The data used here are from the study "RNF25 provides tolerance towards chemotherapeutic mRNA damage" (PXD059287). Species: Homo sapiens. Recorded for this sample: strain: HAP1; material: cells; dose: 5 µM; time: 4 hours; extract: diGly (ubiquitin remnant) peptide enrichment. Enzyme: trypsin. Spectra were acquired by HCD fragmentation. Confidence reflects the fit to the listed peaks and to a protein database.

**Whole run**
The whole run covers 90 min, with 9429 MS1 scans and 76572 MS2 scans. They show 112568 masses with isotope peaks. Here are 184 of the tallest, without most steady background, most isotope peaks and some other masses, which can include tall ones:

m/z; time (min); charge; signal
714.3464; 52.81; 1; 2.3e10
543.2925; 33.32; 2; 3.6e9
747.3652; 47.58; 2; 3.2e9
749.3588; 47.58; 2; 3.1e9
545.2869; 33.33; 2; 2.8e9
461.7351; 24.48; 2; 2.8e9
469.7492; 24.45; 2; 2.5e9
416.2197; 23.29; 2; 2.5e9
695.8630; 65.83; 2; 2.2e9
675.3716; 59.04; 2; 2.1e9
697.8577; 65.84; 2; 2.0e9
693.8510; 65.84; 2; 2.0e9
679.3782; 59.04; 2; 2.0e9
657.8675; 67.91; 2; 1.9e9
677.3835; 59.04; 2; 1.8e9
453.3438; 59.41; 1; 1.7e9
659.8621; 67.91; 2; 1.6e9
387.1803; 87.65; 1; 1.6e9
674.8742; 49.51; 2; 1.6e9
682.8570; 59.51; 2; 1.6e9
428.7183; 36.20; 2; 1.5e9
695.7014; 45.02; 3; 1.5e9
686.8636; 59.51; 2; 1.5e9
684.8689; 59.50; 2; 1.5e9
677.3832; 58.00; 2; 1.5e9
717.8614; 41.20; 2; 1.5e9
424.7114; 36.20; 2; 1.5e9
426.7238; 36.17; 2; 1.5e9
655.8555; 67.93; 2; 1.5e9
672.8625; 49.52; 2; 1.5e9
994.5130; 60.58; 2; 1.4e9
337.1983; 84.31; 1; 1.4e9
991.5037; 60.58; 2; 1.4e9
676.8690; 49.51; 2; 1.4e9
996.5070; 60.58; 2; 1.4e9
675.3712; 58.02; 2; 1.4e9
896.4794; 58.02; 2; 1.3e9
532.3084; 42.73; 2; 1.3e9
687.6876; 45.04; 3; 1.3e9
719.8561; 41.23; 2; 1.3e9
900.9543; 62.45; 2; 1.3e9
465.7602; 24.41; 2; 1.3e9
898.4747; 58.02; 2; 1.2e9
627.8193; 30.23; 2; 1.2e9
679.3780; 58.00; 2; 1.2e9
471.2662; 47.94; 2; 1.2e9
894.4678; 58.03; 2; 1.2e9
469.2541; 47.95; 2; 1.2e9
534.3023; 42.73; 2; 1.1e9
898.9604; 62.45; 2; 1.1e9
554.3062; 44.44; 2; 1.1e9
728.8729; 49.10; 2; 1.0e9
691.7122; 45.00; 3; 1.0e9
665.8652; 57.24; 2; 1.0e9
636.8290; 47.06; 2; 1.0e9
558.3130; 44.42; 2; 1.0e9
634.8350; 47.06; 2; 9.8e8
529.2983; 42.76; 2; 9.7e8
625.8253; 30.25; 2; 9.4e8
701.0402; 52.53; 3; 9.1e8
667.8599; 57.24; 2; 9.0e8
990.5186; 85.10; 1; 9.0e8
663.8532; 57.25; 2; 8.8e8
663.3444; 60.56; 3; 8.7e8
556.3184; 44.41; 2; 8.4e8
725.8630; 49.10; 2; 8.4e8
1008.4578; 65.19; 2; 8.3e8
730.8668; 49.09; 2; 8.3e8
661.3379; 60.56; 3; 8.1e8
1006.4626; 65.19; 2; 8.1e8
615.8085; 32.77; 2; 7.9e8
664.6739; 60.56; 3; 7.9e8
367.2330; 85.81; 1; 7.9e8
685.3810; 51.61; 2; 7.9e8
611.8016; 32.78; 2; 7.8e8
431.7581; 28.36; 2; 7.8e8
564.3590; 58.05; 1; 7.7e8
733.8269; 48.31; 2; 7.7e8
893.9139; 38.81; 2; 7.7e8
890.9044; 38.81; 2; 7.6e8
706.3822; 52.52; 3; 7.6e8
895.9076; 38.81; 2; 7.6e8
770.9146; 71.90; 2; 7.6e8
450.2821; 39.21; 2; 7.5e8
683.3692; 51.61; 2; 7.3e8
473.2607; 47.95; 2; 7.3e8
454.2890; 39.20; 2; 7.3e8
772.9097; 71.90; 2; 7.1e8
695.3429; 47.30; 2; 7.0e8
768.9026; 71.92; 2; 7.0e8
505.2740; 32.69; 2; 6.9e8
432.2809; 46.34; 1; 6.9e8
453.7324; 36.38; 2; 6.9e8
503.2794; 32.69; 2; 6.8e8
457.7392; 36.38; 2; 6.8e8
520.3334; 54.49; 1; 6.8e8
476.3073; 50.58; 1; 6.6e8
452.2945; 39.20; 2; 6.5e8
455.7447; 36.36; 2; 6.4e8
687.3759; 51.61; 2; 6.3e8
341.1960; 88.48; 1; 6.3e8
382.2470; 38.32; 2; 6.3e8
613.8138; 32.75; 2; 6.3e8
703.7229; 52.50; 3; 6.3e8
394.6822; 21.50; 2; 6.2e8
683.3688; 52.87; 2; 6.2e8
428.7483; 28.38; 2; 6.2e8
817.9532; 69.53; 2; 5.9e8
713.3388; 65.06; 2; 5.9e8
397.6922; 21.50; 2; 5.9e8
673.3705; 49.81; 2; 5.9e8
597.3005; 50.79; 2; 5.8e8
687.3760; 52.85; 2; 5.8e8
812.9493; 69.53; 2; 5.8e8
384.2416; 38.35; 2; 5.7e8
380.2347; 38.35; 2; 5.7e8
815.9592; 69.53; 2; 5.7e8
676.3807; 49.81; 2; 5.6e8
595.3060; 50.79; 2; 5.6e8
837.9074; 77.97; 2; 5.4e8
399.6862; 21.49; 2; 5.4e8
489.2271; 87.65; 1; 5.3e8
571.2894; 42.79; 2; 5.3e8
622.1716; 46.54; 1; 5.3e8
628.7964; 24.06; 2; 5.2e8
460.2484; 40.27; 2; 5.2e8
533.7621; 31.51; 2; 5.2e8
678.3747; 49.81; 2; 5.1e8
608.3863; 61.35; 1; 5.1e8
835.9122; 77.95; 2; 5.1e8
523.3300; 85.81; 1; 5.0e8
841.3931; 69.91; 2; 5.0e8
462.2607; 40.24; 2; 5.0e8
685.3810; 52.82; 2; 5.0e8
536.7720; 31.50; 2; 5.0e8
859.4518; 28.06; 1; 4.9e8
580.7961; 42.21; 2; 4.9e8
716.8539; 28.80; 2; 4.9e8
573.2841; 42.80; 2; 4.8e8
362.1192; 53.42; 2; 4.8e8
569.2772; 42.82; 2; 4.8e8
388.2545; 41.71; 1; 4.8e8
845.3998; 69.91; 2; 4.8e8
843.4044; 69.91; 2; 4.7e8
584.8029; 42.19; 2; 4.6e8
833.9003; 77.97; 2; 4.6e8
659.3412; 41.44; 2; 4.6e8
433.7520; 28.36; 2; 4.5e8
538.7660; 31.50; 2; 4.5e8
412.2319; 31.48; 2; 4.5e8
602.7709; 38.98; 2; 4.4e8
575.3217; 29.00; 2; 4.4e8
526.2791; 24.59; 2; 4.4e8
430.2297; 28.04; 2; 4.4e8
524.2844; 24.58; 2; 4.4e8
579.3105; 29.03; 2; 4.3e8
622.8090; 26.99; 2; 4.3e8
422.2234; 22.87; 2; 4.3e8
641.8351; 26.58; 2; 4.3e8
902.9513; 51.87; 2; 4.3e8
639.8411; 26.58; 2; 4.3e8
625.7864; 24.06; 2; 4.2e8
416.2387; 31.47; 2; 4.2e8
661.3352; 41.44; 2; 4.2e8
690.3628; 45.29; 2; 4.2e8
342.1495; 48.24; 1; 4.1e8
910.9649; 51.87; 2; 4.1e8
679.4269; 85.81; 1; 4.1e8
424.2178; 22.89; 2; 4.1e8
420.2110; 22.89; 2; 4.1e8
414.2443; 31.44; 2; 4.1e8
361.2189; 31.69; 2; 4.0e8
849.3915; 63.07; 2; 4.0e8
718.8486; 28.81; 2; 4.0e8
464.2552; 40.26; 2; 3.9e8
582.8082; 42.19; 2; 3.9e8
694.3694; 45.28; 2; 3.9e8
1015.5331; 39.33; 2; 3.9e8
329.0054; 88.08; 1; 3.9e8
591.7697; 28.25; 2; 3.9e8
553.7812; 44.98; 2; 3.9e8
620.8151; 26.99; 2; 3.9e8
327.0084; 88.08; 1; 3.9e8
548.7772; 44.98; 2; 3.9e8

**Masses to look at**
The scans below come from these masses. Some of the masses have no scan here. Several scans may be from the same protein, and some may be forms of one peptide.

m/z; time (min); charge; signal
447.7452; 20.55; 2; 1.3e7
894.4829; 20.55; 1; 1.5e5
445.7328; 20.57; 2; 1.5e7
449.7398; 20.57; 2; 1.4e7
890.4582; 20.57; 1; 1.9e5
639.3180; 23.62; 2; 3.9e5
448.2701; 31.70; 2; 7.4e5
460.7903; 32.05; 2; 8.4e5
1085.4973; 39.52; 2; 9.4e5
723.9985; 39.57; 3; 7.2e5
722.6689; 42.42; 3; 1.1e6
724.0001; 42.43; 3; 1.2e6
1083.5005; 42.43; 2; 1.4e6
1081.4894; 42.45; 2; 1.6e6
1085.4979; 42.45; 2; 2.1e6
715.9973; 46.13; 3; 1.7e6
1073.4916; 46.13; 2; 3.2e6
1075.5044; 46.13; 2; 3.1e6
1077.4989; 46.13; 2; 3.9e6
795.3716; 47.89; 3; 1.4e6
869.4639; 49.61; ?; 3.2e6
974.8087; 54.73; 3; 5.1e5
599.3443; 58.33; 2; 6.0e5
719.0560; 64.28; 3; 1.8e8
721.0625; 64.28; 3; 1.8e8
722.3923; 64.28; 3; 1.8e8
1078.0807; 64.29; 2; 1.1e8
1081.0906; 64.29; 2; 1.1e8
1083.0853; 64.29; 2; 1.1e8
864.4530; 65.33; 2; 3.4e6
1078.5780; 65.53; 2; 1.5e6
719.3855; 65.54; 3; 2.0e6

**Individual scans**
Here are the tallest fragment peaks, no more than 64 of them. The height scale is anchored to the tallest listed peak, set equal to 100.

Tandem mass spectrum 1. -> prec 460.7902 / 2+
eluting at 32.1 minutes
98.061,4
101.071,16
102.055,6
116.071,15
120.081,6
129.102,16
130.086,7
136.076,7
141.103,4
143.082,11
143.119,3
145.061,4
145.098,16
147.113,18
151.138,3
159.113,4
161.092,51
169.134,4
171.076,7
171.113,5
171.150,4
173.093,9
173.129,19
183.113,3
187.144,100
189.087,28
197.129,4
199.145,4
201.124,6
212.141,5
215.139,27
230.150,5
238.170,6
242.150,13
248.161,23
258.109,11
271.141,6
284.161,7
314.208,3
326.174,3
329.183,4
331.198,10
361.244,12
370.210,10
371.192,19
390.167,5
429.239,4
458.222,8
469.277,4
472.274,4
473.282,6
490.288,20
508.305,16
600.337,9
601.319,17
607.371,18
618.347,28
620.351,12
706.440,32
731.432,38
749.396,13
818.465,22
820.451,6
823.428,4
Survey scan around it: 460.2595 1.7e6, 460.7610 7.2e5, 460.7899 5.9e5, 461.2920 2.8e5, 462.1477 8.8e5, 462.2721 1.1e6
Peak annotations:
  151.138 y1
  238.170 y2
  508.305 y5
  607.371 y6
  706.440 y7
  215.139 b2
  314.208 b3
  490.288 y5-H2O
  197.129 b2-H2O
  187.144 a2
  271.141 internal VGN
  370.210 internal VVGN
Proposed sequence: TIVVGNVSK(+4) 99%

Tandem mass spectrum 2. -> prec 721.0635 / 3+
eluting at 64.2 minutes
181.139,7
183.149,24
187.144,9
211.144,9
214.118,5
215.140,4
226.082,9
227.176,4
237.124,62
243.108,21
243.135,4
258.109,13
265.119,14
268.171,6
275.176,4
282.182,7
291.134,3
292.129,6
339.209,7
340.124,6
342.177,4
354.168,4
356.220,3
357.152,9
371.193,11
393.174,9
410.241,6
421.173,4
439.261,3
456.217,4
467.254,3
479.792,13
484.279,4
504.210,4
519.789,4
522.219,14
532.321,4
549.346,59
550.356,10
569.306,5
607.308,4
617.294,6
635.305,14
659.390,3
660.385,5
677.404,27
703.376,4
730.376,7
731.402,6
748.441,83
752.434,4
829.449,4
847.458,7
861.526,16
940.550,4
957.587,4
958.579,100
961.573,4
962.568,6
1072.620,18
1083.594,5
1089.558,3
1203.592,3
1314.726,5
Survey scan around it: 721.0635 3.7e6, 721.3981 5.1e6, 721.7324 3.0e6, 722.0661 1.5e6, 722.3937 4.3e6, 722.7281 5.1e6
Peak annotations:
  181.139 y1
  268.171 y2
  339.209 y3
  549.346 y5
  275.176 y5++
  677.404 y6
  748.441 y7
  861.526 y8
  958.579 y9
  479.792 y9++
  1072.620 y10
  1314.726 y12
  265.119 b2
  393.174 b3
  522.219 b4
  635.305 b5
  847.458 b7
  1089.558 b9
  1203.592 b10
  532.321 y5-NH3
  659.390 y6-H2O
  504.210 b4-H2O
  617.294 b5-H2O
  730.376 b6-H2O
  829.449 b7-H2O
  237.124 a2
  607.308 a5
  183.149 internal PI-CO
  211.144 internal PI
  214.118 internal VN
  215.140 internal EL-CO
  227.176 internal LL
  243.108 internal NQ
  243.135 internal EL
  258.109 internal QE
  282.182 internal PIA
  292.129 internal YQ
  342.177 internal VNQ
  356.220 internal ELL
  357.152 internal NQN
  371.193 internal QEL
  410.241 internal PIAQ
  421.173 internal YQE
  484.279 internal QELL
Proposed sequence: TYQELLVNQNPIAQPLASR(+6) 99%

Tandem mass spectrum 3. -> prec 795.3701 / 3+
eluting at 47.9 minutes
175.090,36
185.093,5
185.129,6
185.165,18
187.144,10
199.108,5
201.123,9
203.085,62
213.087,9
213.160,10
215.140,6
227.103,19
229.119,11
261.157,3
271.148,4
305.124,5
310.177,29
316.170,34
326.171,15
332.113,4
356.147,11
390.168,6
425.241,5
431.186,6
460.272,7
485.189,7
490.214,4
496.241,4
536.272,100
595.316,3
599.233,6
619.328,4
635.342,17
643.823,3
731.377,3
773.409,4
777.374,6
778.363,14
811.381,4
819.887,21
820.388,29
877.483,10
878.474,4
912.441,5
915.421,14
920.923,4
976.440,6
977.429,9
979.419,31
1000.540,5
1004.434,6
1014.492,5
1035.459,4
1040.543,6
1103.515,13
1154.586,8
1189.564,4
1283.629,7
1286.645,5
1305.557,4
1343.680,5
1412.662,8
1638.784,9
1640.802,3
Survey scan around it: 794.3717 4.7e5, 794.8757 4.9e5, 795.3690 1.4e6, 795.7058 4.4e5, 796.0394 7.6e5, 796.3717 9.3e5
Peak annotations:
  310.177 y2
  536.272 y4
  635.342 y5
  877.483 y6
  1040.543 y7
  1154.586 y8
  1283.629 y9
  1412.662 y10
  819.887 y12++
  920.923 y14++
  203.085 b2
  316.170 b3
  811.381 y12-NH3++
  976.440 y15-H2O++
  175.090 a2
  185.093 internal DP-CO
  185.129 internal AI
  185.165 internal IV-CO
  199.108 internal PE-CO
  201.123 internal VE-CO
  213.087 internal DP
  213.160 internal IV
  227.103 internal PE
  229.119 internal VE
  326.171 internal VPE
  356.147 internal PEE
  390.168 internal PEY
  485.189 internal PEEE
  599.233 internal PEEEN
  820.388 y12++ iso1
Proposed sequence: MAIVESDPEEENYK(gg)VPEYK 99%

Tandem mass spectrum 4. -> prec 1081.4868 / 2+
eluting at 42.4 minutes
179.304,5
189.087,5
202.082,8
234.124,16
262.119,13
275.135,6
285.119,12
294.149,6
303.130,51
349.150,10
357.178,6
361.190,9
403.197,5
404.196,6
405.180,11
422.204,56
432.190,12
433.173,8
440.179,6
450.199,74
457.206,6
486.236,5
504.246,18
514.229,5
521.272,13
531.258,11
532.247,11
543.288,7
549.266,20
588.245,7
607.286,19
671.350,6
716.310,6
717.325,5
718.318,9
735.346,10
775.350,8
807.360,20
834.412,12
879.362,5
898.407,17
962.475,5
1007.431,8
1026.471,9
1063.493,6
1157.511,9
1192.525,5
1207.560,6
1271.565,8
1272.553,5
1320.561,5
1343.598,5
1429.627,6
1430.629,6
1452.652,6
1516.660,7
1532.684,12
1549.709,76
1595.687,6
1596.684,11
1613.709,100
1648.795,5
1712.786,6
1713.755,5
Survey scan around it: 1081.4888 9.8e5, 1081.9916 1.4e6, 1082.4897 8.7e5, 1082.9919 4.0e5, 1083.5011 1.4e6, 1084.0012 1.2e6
Peak annotations:
  294.149 y2
  422.204 y3
  607.286 y5
  735.346 y6
  898.407 y7
  1026.471 y8
  1157.511 y9
  1271.565 y10
  1429.627 y12
  1516.660 y13
  1613.709 y14
  807.360 y14++
  1712.786 y15
  189.087 b2
  303.130 b3
  450.199 b4
  549.266 b5
  404.196 y3-H2O
  405.180 y3-NH3
  543.288 y5-CH4SO
  671.350 y6-CH4SO
  718.318 y6-NH3
  834.412 y7-CH4SO
  962.475 y8-CH4SO
  1207.560 y10-CH4SO
  1452.652 y13-CH4SO
  1549.709 y14-CH4SO
  1596.684 y14-NH3
  285.119 b3-H2O
  432.190 b4-H2O
  433.173 b4-NH3
  531.258 b5-H2O
  532.247 b5-NH3
  1595.687 b15-NH3
  275.135 a3
  521.272 a5
  202.082 internal SN
  234.124 internal NF-CO
  262.119 internal NF
  349.150 internal SNF
  361.190 internal NFV
  457.206 internal PSSAN
  588.245 internal PSSANM
  1430.629 y12 iso1
Proposed sequence: TSNFVPSSANMQYQGQQM(ox)K 99%

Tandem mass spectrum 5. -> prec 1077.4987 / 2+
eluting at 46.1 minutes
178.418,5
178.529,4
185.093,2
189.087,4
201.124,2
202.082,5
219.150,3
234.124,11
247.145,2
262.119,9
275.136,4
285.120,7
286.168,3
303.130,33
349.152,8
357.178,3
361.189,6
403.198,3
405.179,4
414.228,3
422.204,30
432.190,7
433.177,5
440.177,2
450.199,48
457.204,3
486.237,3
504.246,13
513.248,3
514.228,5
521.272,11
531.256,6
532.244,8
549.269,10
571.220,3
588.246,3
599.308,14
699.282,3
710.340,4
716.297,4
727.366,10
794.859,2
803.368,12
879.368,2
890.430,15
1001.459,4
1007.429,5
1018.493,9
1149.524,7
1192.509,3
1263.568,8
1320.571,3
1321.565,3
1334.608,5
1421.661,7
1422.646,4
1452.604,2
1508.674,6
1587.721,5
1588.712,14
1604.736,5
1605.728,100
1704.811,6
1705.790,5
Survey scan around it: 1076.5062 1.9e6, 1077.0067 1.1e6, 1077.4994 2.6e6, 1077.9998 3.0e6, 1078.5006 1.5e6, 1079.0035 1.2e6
Relative to scan 4, this peptide measures about 7.98 Da lighter. The peaks in common include that scan's b2, b3, b4 and b5. Moved by the same mass: that scan's y2 to 286.168, y3 to 414.228, y5 to 599.308, y6 to 727.366, y7 to 890.430.
Peak annotations:
  286.168 y2
  414.228 y3
  599.308 y5
  727.366 y6
  890.430 y7
  1018.493 y8
  1149.524 y9
  1263.568 y10
  1334.608 y11
  1508.674 y13
  1605.728 y14
  803.368 y14++
  1704.811 y15
  189.087 b2
  303.130 b3
  450.199 b4
  549.269 b5
  710.340 y6-NH3
  1001.459 y8-NH3
  1587.721 y14-H2O
  1588.712 y14-NH3
  794.859 y14-NH3++
  285.120 b3-H2O
  432.190 b4-H2O
  433.177 b4-NH3
  531.256 b5-H2O
  532.244 b5-NH3
  275.136 a3
  422.204 a4
  521.272 a5
  185.093 internal PS
  202.082 internal SN
  219.150 internal FV-CO
  234.124 internal NF-CO
  247.145 internal FV
  262.119 internal NF
  349.152 internal SNF
  361.189 internal NFV
  457.204 internal PSSAN
  588.246 internal PSSANM
Proposed sequence: TSNFVPSSANMQYQGQQMK(+8) 99%

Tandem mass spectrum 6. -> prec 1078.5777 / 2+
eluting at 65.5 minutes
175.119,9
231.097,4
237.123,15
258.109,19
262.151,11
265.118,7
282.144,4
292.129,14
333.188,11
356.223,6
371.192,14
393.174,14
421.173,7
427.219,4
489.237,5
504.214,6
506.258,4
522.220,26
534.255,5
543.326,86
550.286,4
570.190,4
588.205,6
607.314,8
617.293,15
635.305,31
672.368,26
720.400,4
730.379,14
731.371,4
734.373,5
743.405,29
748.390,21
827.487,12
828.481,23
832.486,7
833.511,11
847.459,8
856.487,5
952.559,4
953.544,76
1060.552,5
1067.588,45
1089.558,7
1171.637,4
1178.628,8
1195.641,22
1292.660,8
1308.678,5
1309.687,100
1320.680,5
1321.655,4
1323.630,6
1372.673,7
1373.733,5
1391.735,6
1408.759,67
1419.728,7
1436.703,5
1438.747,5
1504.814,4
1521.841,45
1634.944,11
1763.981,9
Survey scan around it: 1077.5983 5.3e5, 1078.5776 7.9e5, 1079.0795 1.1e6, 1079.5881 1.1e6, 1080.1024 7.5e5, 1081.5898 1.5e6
Compared with scan 2, this peptide measures about 5.03 Da lighter. Recurring here: that scan's b2, b3, b4, b5, b7 and b9. Moved by the same mass: scan 2's y6 to 672.368, y7 to 743.405, y8 to 856.487, y9 to 953.544, y10 to 1067.588.
Peak annotations:
  175.119 y1
  262.151 y2
  333.188 y3
  543.326 y5
  672.368 y6
  743.405 y7
  856.487 y8
  953.544 y9
  1067.588 y10
  1195.641 y11
  1309.687 y12
  1408.759 y13
  1521.841 y14
  1763.981 y16
  265.118 b2
  393.174 b3
  522.220 b4
  635.305 b5
  748.390 b6
  847.459 b7
  1089.558 b9
  1178.628 y11-NH3
  1292.660 y12-NH3
  1391.735 y13-NH3
  1504.814 y14-NH3
  504.214 b4-H2O
  617.293 b5-H2O
  730.379 b6-H2O
  237.123 a2
  607.314 a5
  258.109 internal QE
  292.129 internal YQ
  371.192 internal QEL
  421.173 internal YQE
  534.255 internal YQEL
Proposed sequence: TYQELLVNQNPIAQ(deam)PLASR 99%

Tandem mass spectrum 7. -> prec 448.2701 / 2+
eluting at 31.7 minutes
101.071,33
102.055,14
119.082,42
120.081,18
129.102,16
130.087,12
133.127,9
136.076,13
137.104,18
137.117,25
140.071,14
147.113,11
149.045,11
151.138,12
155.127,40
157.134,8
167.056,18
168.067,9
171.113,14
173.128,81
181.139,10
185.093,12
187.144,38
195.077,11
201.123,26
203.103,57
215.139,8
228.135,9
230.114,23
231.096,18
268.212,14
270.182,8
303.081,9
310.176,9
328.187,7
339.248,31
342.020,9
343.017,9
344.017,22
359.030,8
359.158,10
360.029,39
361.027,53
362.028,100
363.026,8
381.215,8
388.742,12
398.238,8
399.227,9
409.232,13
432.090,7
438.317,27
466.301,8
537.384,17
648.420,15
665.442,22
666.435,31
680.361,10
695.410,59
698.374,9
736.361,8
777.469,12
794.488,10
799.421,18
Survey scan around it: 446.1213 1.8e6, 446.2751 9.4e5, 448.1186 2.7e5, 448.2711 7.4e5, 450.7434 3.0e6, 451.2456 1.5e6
Peak annotations: nothing assigned
Proposed sequence: no reliable match

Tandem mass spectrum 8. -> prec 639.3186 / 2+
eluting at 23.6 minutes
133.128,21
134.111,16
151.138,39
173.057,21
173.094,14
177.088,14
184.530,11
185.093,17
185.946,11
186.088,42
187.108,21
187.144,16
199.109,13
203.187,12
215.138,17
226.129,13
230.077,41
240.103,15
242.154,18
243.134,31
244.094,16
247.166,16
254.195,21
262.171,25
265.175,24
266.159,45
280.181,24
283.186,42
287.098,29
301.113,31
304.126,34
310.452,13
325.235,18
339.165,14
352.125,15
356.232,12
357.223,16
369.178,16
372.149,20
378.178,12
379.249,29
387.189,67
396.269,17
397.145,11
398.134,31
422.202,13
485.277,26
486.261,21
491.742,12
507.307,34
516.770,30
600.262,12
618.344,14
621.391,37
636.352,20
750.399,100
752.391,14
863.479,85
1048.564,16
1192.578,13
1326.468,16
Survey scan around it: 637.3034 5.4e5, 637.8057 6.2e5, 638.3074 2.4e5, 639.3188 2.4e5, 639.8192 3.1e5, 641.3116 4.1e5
Peak annotations:
  151.138 y1
  280.181 y2
  379.249 y3
  507.307 y4
  636.352 y5
  750.399 y6
  863.479 y7
  1048.564 y9
  230.077 b3
  287.098 b4
  133.128 y1-H2O
  134.111 y1-NH3
  262.171 y2-H2O
  618.344 y5-H2O
  397.145 b5-H2O
  398.134 b5-NH3
  301.113 internal DGQ
  372.149 internal NEQ
Proposed sequence: GGDGQINEQVEK(+4) 99%

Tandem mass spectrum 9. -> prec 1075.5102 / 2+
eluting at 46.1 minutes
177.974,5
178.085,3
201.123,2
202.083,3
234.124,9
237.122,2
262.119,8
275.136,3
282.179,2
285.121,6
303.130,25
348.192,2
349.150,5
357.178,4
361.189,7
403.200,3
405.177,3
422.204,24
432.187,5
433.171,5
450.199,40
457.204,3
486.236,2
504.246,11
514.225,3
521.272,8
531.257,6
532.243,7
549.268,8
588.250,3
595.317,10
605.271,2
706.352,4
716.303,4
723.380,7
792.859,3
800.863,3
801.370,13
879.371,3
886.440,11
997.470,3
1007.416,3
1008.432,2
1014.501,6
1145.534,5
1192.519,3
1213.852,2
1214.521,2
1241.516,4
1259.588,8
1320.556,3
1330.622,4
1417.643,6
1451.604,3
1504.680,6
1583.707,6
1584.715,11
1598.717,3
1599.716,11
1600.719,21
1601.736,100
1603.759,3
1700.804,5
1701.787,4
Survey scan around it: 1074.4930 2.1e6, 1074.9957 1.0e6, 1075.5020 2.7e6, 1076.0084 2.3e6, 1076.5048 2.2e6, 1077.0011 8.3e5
Compared with scan 5, this peptide measures about 3.98 Da lighter. Shared peaks include scan 5's b3, b4 and b5. Moved by the same mass: scan 5's y5 to 595.317, y6 to 723.380, y7 to 886.440, y8 to 1014.501, y9 to 1145.534.
Peak annotations:
  282.179 y2
  595.317 y5
  723.380 y6
  886.440 y7
  1014.501 y8
  1145.534 y9
  1259.588 y10
  1330.622 y11
  1417.643 y12
  1504.680 y13
  1601.736 y14
  801.370 y14++
  1700.804 y15
  303.130 b3
  450.199 b4
  549.268 b5
  521.272 y4-NH3
  706.352 y6-NH3
  997.470 y8-NH3
  1584.715 y14-NH3
  792.859 y14-NH3++
  285.121 b3-H2O
  432.187 b4-H2O
  433.171 b4-NH3
  531.257 b5-H2O
  532.243 b5-NH3
  275.136 a3
  422.204 a4
  202.083 internal SN
  234.124 internal NF-CO
  262.119 internal NF
  349.150 internal SNF
  361.189 internal NFV
  457.204 internal PSSAN
Proposed sequence: TSNFVPSSANMQYQGQQMK(+4) 90%

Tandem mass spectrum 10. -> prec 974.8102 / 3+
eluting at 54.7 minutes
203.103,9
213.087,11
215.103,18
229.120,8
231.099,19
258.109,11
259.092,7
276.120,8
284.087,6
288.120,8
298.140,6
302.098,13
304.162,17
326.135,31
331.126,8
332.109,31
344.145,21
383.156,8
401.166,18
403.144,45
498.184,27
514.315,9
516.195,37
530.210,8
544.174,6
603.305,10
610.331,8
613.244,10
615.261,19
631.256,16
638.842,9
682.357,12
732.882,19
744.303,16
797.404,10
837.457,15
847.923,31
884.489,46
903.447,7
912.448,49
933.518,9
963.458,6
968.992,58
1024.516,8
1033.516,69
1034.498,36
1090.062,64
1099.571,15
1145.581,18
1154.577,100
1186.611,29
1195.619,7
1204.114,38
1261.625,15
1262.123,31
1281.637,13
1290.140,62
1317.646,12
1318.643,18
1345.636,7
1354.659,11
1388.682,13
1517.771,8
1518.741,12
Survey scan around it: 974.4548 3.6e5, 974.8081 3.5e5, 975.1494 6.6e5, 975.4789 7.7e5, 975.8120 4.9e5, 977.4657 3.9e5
Peak annotations:
  514.315 y3
  837.457 y6
  610.331 y9++
  638.842 y10++
  682.357 y11++
  732.882 y12++
  797.404 y13++
  847.923 y14++
  912.448 y15++
  968.992 y16++
  1033.516 y17++
  1090.062 y18++
  1154.577 y19++
  1204.114 y20++
  1261.625 y21++
  1290.140 y22++
  1354.659 y23++
  215.103 b2
  344.145 b3
  401.166 b4
  516.195 b5
  615.261 b6
  744.303 b7
  903.447 y15-H2O++
  1024.516 y17-H2O++
  1145.581 y19-H2O++
  1281.637 y22-NH3++
  1345.636 y23-H2O++
  326.135 b3-H2O
  383.156 b4-H2O
  498.184 b5-H2O
  203.103 internal TE-CO
  213.087 internal TE-H2O
  229.120 internal VE
  231.099 internal TE
  284.087 internal EGD-H2O
  288.120 internal TEG
  302.098 internal EGD
  403.144 internal TEGD
  1262.123 y21++ iso1
Proposed sequence: (ac)-ATEGDVELELETETSGPERPPEK(gg)PR 99%
Likely interfering peptide: TDDVEAMSSQPALALDER (2+), giving y2 304.162, b3 332.109, b6 631.256, y8 884.489, y10 1099.571, y11 1186.611, y12 1317.646, y13 1388.682

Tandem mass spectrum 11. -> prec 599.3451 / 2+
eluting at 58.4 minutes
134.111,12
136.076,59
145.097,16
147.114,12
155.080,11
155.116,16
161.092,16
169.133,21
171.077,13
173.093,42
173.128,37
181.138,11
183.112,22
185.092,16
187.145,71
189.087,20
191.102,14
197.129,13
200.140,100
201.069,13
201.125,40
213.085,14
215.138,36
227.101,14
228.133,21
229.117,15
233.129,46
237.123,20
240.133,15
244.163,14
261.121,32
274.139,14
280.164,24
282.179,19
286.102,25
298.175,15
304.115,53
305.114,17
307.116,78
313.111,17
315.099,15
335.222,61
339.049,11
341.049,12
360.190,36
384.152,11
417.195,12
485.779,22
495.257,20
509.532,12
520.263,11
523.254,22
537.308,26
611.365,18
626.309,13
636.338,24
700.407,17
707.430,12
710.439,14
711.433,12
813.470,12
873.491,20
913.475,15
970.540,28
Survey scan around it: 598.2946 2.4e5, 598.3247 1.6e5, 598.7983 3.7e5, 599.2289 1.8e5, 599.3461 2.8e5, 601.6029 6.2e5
Peak annotations:
  335.222 y3
  611.365 y5
  710.439 y6
  873.491 y7
  970.540 y8
  485.779 y8++
  228.133 b2
  134.111 y1-NH3
  200.140 a2
  280.164 internal IPS-H2O
  298.175 internal IPS
  360.190 internal PYV
  523.254 internal PYVY
  636.338 internal PYVYI
  136.076 immonium Y
Proposed sequence: NLPYVYIPSK(+4) 99%

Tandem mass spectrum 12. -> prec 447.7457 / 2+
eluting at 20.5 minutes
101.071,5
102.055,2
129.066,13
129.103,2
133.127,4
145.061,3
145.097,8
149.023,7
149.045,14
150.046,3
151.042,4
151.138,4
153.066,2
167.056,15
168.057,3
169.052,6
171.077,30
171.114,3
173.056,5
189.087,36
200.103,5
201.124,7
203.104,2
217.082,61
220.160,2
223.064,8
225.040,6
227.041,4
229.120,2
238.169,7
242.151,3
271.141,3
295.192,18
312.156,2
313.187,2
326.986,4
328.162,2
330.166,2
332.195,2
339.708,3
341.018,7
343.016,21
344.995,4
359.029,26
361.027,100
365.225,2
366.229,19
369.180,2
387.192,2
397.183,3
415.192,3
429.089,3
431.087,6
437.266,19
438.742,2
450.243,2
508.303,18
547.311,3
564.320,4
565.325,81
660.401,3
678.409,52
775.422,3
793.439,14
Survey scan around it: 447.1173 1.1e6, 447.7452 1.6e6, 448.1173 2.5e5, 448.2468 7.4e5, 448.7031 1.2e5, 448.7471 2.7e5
Peak annotations:
  151.138 y1
  238.169 y2
  295.192 y3
  366.229 y4
  437.266 y5
  508.303 y6
  565.325 y7
  678.409 y8
  339.708 y8++
  793.439 y9
  217.082 b2
  330.166 b3
  387.192 b4
  133.127 y1-H2O
  220.160 y2-H2O
  547.311 y7-H2O
  660.401 y8-H2O
  775.422 y9-H2O
  312.156 b3-H2O
  369.180 b4-H2O
  189.087 a2
  438.742 precursor-H2O++
  101.071 internal GA-CO
  129.066 internal GA
  145.061 internal GS
  171.114 internal LG
  200.103 internal GAA
  201.124 internal DL-CO
  229.120 internal DL
  242.151 internal LGA
  271.141 internal GAAA
  313.187 internal LGAA
Proposed sequence: TDLGAAAGSK(+4) 99%

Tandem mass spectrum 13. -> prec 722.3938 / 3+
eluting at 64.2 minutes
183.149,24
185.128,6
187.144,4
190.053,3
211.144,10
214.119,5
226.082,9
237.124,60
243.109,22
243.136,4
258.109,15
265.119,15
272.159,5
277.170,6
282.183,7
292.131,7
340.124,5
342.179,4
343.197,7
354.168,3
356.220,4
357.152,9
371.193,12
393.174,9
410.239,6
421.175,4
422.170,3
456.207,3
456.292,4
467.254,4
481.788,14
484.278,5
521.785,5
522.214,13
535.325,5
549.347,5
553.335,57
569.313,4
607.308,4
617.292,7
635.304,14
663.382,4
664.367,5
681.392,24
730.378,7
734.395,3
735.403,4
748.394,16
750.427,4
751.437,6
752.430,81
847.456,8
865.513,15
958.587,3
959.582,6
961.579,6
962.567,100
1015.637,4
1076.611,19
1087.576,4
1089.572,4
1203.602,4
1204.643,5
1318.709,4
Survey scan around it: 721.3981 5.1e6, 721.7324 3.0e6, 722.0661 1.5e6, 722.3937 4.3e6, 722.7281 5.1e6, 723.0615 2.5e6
Against scan 2, this peptide measures about 3.99 Da heavier. Shared peaks include scan 2's b2, b3, b5, b7 and b10. Shifted by that mass, divided by the ion's charge: that scan's y1 to 185.128, y2 to 272.159, y3 to 343.197, y5 to 553.335, y5++ to 277.170.
Peak annotations:
  185.128 y1
  272.159 y2
  343.197 y3
  553.335 y5
  277.170 y5++
  681.392 y6
  752.430 y7
  865.513 y8
  962.567 y9
  481.788 y9++
  1076.611 y10
  1318.709 y12
  265.119 b2
  393.174 b3
  635.304 b5
  748.394 b6
  847.456 b7
  1203.602 b10
  535.325 y5-H2O
  663.382 y6-H2O
  664.367 y6-NH3
  735.403 y7-NH3
  617.292 b5-H2O
  730.378 b6-H2O
  237.124 a2
  607.308 a5
  183.149 internal PI-CO
  211.144 internal PI
  214.119 internal VN
  243.109 internal NQ
  243.136 internal EL
  258.109 internal QE
  282.183 internal PIA
  292.131 internal YQ
  342.179 internal VNQ
  356.220 internal ELL
  357.152 internal NQN
  371.193 internal QEL
  410.239 internal PIAQ
  421.175 internal YQE
  484.278 internal QELL
Proposed sequence: TYQELLVNQNPIAQPLASR(+10) 99%

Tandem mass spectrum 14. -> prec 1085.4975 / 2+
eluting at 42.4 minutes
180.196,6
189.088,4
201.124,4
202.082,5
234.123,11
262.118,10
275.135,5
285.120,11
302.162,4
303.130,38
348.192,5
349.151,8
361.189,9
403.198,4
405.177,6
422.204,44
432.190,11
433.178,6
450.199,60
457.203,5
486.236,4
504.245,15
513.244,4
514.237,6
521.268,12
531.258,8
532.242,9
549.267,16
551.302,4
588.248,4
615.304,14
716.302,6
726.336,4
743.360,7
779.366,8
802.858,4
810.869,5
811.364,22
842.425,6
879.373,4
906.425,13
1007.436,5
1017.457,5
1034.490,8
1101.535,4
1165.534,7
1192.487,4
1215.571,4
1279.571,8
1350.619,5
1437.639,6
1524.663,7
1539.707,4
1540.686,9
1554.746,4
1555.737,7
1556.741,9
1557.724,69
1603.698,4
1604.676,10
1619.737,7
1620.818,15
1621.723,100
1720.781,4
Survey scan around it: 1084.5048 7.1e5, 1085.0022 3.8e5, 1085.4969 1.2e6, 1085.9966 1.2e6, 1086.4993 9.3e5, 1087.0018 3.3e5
Against scan 4, this peptide measures about 8.02 Da heavier. Recurring here: that scan's b2, b3, b4 and b5. Moved by the same mass: scan 4's y2 to 302.162, y5 to 615.304, y6 to 743.360, y7 to 906.425, y8 to 1034.490.
Peak annotations:
  302.162 y2
  615.304 y5
  743.360 y6
  906.425 y7
  1034.490 y8
  1165.534 y9
  1279.571 y10
  1437.639 y12
  1524.663 y13
  1621.723 y14
  811.364 y14++
  1720.781 y15
  189.088 b2
  303.130 b3
  450.199 b4
  549.267 b5
  551.302 y5-CH4SO
  726.336 y6-NH3
  842.425 y7-CH4SO
  1017.457 y8-NH3
  1215.571 y10-CH4SO
  1557.724 y14-CH4SO
  1603.698 y14-H2O
  779.366 y14-CH4SO++
  802.858 y14-NH3++
  285.120 b3-H2O
  432.190 b4-H2O
  433.178 b4-NH3
  531.258 b5-H2O
  532.242 b5-NH3
  275.135 a3
  422.204 a4
  202.082 internal SN
  234.123 internal NF-CO
  262.118 internal NF
  349.151 internal SNF
  361.189 internal NFV
  457.203 internal PSSAN
  588.248 internal PSSANM
Proposed sequence: TSNFVPSSANMQYQGQQM(ox)K(+8) 99%

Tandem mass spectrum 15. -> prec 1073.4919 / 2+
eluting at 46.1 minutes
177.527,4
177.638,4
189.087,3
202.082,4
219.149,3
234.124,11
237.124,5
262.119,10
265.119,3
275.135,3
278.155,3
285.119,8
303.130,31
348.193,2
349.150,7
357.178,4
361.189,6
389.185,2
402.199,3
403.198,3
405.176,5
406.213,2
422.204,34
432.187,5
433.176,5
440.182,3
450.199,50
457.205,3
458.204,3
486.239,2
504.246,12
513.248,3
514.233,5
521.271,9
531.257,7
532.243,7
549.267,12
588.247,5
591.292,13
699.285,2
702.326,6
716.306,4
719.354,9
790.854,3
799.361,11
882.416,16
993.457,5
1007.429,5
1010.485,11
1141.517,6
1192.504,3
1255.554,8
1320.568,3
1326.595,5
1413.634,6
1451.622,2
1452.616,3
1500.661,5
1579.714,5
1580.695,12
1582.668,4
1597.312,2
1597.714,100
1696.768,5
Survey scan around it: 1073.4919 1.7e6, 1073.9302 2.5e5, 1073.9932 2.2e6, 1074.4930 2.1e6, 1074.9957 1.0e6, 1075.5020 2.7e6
Relative to scan 9, the neutral mass is about 4.04 Da lighter. Shared peaks include scan 9's b3, b4 and b5. Shifted by that mass: that scan's y5 to 591.292, y6 to 719.354, y7 to 882.416, y9 to 1141.517, y10 to 1255.554.
Peak annotations:
  278.155 y2
  406.213 y3
  591.292 y5
  719.354 y6
  882.416 y7
  1141.517 y9
  1255.554 y10
  1326.595 y11
  1413.634 y12
  1500.661 y13
  1597.714 y14
  799.361 y14++
  1696.768 y15
  189.087 b2
  303.130 b3
  450.199 b4
  549.267 b5
  389.185 y3-NH3
  702.326 y6-NH3
  993.457 y8-NH3
  1579.714 y14-H2O
  1580.695 y14-NH3
  790.854 y14-NH3++
  285.119 b3-H2O
  432.187 b4-H2O
  433.176 b4-NH3
  531.257 b5-H2O
  532.243 b5-NH3
  275.135 a3
  422.204 a4
  521.271 a5
  202.082 internal SN
  234.124 internal NF-CO
  262.119 internal NF
  349.150 internal SNF
  361.189 internal NFV
  457.205 internal PSSAN
  588.247 internal PSSANM
Proposed sequence: TSNFVPSSANMQYQGQQMK 99%

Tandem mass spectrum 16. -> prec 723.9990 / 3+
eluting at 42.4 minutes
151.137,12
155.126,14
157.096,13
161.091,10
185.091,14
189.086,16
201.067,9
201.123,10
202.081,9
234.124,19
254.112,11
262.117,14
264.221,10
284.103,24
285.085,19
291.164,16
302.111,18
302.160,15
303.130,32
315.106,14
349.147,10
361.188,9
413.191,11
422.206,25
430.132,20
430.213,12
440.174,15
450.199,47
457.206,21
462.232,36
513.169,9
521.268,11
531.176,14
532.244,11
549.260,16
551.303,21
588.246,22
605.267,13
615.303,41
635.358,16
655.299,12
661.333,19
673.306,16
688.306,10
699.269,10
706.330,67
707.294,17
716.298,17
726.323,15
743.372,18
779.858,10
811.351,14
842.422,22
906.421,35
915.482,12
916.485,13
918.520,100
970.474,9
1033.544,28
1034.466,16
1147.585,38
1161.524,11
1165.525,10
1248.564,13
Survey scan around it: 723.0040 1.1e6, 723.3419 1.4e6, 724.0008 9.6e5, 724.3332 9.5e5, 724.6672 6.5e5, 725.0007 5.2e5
The same neutral mass as scan 14, at another charge and at about the same time. Recurring here: that scan's b4, b5, y2, y5, y6, y7, y9 and y14++.
Peak annotations:
  155.126 y1
  302.160 y2
  430.213 y3
  615.303 y5
  743.372 y6
  906.421 y7
  1034.466 y8
  1165.525 y9
  811.351 y14++
  189.086 b2
  303.130 b3
  450.199 b4
  549.260 b5
  413.191 y3-NH3
  551.303 y5-CH4SO
  726.323 y6-NH3
  842.422 y7-CH4SO
  970.474 y8-CH4SO
  532.244 b5-NH3
  161.091 a2
  521.268 a5
  349.147 internal SNF
  361.188 internal NFV
  588.246 internal PSSANM
Proposed sequence: TSNFVPSSANMQYQGQQM(ox)K(+8) 99%

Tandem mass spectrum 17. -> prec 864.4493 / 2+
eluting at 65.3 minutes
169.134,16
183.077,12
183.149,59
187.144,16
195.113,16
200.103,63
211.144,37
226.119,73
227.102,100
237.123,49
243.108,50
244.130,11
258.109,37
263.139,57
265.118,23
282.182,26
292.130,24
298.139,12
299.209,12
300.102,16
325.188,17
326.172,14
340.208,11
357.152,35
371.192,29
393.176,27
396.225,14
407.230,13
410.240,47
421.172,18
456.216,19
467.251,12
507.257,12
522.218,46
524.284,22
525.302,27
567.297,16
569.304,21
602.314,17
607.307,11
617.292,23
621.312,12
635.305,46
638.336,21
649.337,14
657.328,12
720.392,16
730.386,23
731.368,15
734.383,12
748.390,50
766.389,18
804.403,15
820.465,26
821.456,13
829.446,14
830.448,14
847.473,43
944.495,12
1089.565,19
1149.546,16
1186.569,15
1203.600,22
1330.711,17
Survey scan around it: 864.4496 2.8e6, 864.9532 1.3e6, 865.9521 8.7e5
Relative to scan 6, this peptide measures about 428.26 Da lighter. The peaks in common include that scan's b2, b3, b4, b5, b6, b7 and b9.
Peak annotations:
  244.130 y2
  525.302 y5
  265.118 b2
  393.176 b3
  522.218 b4
  635.305 b5
  748.390 b6
  847.473 b7
  1089.565 b9
  1203.600 b10
  226.119 y2-H2O
  227.102 y2-NH3
  298.139 y3-NH3
  410.240 y4-H2O
  617.292 b5-H2O
  730.386 b6-H2O
  731.368 b6-NH3
  829.446 b7-H2O
  1186.569 b10-NH3
  237.123 a2
  607.307 a5
  720.392 a6
  282.182 internal PIA
  325.188 internal NPI
  357.152 internal NQN
  371.192 internal QEL
  396.225 internal NPIA
  421.172 internal YQE
  830.448 b7-H2O iso1
Proposed sequence: TYQELLVNQNPIAQP 99%

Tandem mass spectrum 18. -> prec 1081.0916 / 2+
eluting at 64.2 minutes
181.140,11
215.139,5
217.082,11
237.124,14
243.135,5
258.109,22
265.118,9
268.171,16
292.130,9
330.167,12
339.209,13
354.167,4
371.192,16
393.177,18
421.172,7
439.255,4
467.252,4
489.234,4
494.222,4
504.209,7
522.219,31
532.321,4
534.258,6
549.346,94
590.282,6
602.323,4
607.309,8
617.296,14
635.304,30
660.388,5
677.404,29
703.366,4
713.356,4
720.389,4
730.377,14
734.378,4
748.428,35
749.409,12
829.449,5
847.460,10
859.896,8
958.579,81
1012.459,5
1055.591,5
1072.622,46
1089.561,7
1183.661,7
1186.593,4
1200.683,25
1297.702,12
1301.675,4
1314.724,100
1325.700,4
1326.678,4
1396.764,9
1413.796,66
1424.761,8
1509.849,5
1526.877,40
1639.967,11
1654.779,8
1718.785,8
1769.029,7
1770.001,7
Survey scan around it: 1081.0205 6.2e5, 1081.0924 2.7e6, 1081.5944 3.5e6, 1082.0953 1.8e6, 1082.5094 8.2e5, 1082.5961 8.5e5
Same neutral mass as scan 2, at another charge and at about the same time. The peaks in common include scan 2's y1, y2, y3, y5, y6, y9, y10 and y12.
Peak annotations:
  181.140 y1
  268.171 y2
  339.209 y3
  549.346 y5
  677.404 y6
  958.579 y9
  1072.622 y10
  1200.683 y11
  1314.724 y12
  1413.796 y13
  1526.877 y14
  1639.967 y15
  265.118 b2
  393.177 b3
  522.219 b4
  635.304 b5
  847.460 b7
  1089.561 b9
  532.321 y5-NH3
  1055.591 y10-NH3
  1183.661 y11-NH3
  1297.702 y12-NH3
  1396.764 y13-NH3
  1509.849 y14-NH3
  504.209 b4-H2O
  617.296 b5-H2O
  730.377 b6-H2O
  829.449 b7-H2O
  237.124 a2
  494.222 a4
  607.309 a5
  215.139 internal EL-CO
  243.135 internal EL
  258.109 internal QE
  292.130 internal YQ
  371.192 internal QEL
  421.172 internal YQE
  534.258 internal YQEL
Proposed sequence: TYQELLVNQNPIAQPLASR(+6) 99%

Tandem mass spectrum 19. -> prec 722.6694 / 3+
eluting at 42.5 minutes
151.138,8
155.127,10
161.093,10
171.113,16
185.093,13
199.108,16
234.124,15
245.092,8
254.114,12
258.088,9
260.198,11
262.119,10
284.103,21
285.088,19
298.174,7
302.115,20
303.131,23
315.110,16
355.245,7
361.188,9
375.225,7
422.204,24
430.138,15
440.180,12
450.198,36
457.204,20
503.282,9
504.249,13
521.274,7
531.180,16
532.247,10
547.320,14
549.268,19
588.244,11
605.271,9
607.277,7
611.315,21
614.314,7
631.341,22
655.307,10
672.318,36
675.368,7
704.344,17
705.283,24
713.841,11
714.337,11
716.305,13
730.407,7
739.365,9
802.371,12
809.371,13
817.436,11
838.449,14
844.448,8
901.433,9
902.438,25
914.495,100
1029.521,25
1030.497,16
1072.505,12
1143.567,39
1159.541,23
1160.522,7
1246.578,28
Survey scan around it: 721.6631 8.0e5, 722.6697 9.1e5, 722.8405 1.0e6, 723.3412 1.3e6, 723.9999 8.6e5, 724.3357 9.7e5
Against scan 4, the neutral mass is about 4.03 Da heavier. Shared peaks include that scan's b3, b4 and b5. Moved by the same mass, divided by the ion's charge: that scan's y2 to 298.174, y5 to 611.315, y7 to 902.438, y8 to 1030.497, y14++ to 809.371.
Peak annotations:
  151.138 y1
  298.174 y2
  611.315 y5
  902.438 y7
  1030.497 y8
  809.371 y14++
  303.131 b3
  450.198 b4
  549.268 b5
  532.247 b5-NH3
  802.371 b8-H2O
  161.093 a2
  422.204 a4
  521.274 a5
  361.188 internal NFV
  457.204 internal PSSAN
  588.244 internal PSSANM
Proposed sequence: TSNFVPSSANMQYQGQQM(ox)K(+4) 99%

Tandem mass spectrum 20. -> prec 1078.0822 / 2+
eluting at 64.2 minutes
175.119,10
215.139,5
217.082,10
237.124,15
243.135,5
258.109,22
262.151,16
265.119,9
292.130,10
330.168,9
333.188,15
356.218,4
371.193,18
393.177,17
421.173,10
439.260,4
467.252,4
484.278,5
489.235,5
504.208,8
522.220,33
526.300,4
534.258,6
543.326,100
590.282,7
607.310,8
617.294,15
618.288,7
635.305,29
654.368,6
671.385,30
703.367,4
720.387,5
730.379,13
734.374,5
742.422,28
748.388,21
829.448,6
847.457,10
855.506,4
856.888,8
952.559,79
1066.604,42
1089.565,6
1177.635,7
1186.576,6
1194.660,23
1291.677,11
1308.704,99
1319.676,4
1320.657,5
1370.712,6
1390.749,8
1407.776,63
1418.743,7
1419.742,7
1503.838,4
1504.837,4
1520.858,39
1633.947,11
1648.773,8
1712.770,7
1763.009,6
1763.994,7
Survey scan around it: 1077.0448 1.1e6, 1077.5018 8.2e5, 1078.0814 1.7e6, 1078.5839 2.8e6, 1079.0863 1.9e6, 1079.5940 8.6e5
Relative to scan 6, the neutral mass is about 0.99 Da lighter. The peaks in common include that scan's b5, b6, b7, b9, y1, y2, y3 and y5. Moved by the same mass: scan 6's y6 to 671.385, y7 to 742.422, y8 to 855.506, y9 to 952.559, y10 to 1066.604.
Peak annotations:
  175.119 y1
  262.151 y2
  333.188 y3
  543.326 y5
  671.385 y6
  742.422 y7
  855.506 y8
  952.559 y9
  1066.604 y10
  1194.660 y11
  1308.704 y12
  1407.776 y13
  1520.858 y14
  1633.947 y15
  265.119 b2
  393.177 b3
  522.220 b4
  635.305 b5
  748.388 b6
  847.457 b7
  1089.565 b9
  526.300 y5-NH3
  1177.635 y11-NH3
  1291.677 y12-NH3
  1390.749 y13-NH3
  1503.838 y14-NH3
  504.208 b4-H2O
  617.294 b5-H2O
  730.379 b6-H2O
  829.448 b7-H2O
  1186.576 b10-NH3
  237.124 a2
  607.310 a5
  215.139 internal EL-CO
  243.135 internal EL
  258.109 internal QE
  292.130 internal YQ
  356.218 internal ELL
  371.193 internal QEL
  421.173 internal YQE
  484.278 internal QELL
  534.258 internal YQEL
  1504.837 y14-NH3 iso1
Proposed sequence: TYQELLVNQNPIAQPLASR 99%

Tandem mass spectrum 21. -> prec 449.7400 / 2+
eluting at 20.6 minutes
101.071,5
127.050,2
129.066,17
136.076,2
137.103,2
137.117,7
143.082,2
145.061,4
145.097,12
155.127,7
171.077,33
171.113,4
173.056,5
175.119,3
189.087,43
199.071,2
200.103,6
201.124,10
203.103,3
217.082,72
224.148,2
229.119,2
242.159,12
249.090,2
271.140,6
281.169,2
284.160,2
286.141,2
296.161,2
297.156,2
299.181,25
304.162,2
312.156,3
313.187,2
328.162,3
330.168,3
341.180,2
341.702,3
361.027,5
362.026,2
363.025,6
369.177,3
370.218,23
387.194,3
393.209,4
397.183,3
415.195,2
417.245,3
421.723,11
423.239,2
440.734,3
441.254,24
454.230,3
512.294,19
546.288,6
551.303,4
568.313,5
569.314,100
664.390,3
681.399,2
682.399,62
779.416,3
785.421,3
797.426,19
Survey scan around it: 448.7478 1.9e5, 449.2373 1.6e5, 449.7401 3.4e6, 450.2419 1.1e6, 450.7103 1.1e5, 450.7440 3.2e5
Relative to scan 12, the neutral mass is about 3.99 Da heavier. Shared peaks include scan 12's b2 and b3. Shifted by that mass: that scan's y1 to 155.127, y2 to 242.159, y3 to 299.181, y4 to 370.218, y5 to 441.254.
Peak annotations:
  155.127 y1
  242.159 y2
  299.181 y3
  370.218 y4
  441.254 y5
  512.294 y6
  569.314 y7
  682.399 y8
  341.702 y8++
  797.426 y9
  217.082 b2
  330.168 b3
  137.117 y1-H2O
  224.148 y2-H2O
  281.169 y3-H2O
  551.303 y7-H2O
  664.390 y8-H2O
  779.416 y9-H2O
  199.071 b2-H2O
  312.156 b3-H2O
  369.177 b4-H2O
  189.087 a2
  440.734 precursor-H2O++
  101.071 internal GA-CO
  127.050 internal GS-H2O
  129.066 internal GA
  143.082 internal AA
  145.061 internal GS
  171.113 internal LG
  200.103 internal GAA
  201.124 internal DL-CO
  229.119 internal DL
  271.140 internal GAAA
  286.141 internal DLG
  313.187 internal LGAA
Proposed sequence: TDLGAAAGSK(+8) 99%

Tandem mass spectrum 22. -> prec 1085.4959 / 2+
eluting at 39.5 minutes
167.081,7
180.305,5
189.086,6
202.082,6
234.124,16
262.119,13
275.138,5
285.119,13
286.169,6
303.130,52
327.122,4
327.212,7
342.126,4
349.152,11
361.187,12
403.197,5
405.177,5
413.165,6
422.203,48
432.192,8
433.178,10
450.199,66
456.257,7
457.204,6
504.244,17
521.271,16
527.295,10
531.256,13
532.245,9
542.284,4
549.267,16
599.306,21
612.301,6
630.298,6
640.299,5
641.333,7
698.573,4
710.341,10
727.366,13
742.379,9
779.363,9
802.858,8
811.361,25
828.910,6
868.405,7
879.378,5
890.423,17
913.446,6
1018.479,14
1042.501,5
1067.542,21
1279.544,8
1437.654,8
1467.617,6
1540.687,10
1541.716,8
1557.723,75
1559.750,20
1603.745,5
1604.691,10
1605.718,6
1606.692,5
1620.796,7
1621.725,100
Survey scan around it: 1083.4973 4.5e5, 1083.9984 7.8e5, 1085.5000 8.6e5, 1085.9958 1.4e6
The same neutral mass as scan 16, in a different charge state, but 3 min earlier. A modification may sit on another residue here, which would move the fragments between the two sites. Shared peaks include that scan's b2, b3, b4, b5 and y14++.
Peak annotations:
  286.169 y2
  542.284 y4
  599.306 y5
  727.366 y6
  890.423 y7
  1018.479 y8
  1279.544 y10
  1437.654 y12
  1621.725 y14
  811.361 y14++
  189.086 b2
  303.130 b3
  450.199 b4
  549.267 b5
  710.341 y6-NH3
  1557.723 y14-CH4SO
  1604.691 y14-NH3
  779.363 y14-CH4SO++
  802.858 y14-NH3++
  285.119 b3-H2O
  432.192 b4-H2O
  433.178 b4-NH3
  531.256 b5-H2O
  532.245 b5-NH3
  275.138 a3
  422.203 a4
  521.271 a5
  202.082 internal SN
  234.124 internal NF-CO
  262.119 internal NF
  349.152 internal SNF
  361.187 internal NFV
  457.204 internal PSSAN
Proposed sequence: TSNFVPSSANM(ox)QYQGQQMK(+8) 99%

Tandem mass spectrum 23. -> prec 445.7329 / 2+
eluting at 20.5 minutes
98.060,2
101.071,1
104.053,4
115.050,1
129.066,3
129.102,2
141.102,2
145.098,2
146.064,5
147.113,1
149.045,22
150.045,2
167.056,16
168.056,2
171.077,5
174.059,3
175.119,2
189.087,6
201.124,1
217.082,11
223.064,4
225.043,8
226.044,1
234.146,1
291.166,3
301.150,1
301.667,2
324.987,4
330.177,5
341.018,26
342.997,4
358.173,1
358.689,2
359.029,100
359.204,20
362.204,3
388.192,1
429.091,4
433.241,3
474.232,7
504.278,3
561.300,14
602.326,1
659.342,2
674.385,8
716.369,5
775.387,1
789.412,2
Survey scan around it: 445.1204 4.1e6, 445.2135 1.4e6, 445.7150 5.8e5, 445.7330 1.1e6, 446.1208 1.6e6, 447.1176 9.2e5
Against scan 12, the neutral mass is about 4.03 Da lighter. Shared peaks include that scan's b2. Moved by the same mass: that scan's y1 to 147.113, y2 to 234.146, y3 to 291.166, y4 to 362.204, y5 to 433.241.
Peak annotations:
  147.113 y1
  234.146 y2
  291.166 y3
  362.204 y4
  433.241 y5
  504.278 y6
  561.300 y7
  674.385 y8
  789.412 y9
  217.082 b2
  129.102 y1-H2O
  189.087 a2
Proposed sequence: TDLGAAAGSK 99%

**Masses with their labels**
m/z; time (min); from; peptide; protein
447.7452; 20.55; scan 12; TDLGAAAGSK(+4); NHP2
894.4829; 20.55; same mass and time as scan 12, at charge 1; TDLGAAAGSK(+4); NHP2
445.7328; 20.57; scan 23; TDLGAAAGSK; NHP2
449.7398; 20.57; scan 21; TDLGAAAGSK(+8); NHP2
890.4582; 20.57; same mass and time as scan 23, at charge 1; TDLGAAAGSK; NHP2
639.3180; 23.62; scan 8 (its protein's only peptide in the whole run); GGDGQINEQVEK(+4); PEX14 (rests on one peptide)
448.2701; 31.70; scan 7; unlabelled; -
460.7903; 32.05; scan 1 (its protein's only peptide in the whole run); TIVVGNVSK(+4); YEATS2 (rests on one peptide)
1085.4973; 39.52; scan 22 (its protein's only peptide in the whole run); TSNFVPSSANM(ox)QYQGQQMK(+8); RBM33 (rests on one peptide)
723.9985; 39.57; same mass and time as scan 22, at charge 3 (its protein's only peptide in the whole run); TSNFVPSSANM(ox)QYQGQQMK(+8); RBM33 (rests on one peptide)
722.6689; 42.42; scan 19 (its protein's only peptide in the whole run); TSNFVPSSANMQYQGQQM(ox)K(+4); RBM33 (rests on one peptide)
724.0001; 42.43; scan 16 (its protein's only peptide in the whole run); TSNFVPSSANMQYQGQQM(ox)K(+8); RBM33 (rests on one peptide)
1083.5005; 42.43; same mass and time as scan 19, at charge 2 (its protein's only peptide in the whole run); TSNFVPSSANMQYQGQQM(ox)K(+4); RBM33 (rests on one peptide)
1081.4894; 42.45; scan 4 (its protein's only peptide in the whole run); TSNFVPSSANMQYQGQQM(ox)K; RBM33 (rests on one peptide)
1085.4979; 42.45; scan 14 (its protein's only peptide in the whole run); TSNFVPSSANMQYQGQQM(ox)K(+8); RBM33 (rests on one peptide)
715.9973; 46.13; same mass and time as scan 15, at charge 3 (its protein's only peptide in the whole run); TSNFVPSSANMQYQGQQMK; RBM33 (rests on one peptide)
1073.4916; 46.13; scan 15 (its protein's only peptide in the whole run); TSNFVPSSANMQYQGQQMK; RBM33 (rests on one peptide)
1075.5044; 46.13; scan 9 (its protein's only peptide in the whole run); TSNFVPSSANMQYQGQQMK(+4); RBM33 (rests on one peptide)
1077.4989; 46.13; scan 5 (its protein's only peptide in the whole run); TSNFVPSSANMQYQGQQMK(+8); RBM33 (rests on one peptide)
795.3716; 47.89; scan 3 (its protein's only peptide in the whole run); MAIVESDPEEENYK(gg)VPEYK; VPS13A (rests on one peptide)
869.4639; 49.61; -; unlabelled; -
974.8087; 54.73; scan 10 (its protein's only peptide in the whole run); (ac)-ATEGDVELELETETSGPERPPEK(gg)PR; HYPK (rests on one peptide)
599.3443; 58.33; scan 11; NLPYVYIPSK(+4); NHP2
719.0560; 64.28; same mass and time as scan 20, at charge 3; TYQELLVNQNPIAQPLASR; NHP2
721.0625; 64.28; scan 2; TYQELLVNQNPIAQPLASR(+6); NHP2
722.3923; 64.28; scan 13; TYQELLVNQNPIAQPLASR(+10); NHP2
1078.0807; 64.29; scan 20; TYQELLVNQNPIAQPLASR; NHP2
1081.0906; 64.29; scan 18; TYQELLVNQNPIAQPLASR(+6); NHP2
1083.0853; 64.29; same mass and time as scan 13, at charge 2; TYQELLVNQNPIAQPLASR(+10); NHP2
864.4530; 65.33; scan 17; TYQELLVNQNPIAQP; NHP2
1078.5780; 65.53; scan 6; TYQELLVNQNPIAQ(deam)PLASR; NHP2
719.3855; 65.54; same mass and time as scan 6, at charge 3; TYQELLVNQNPIAQ(deam)PLASR; NHP2

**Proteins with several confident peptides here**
- Scans 2, 6, 11, 12, 13, 17, 18, 20, 21 and 23: 4 peptides of H/ACA ribonucleoprotein complex subunit 2 (NHP2, Q9NX24). These scans cover residues 23-41 and 102-121 of its 153 residues.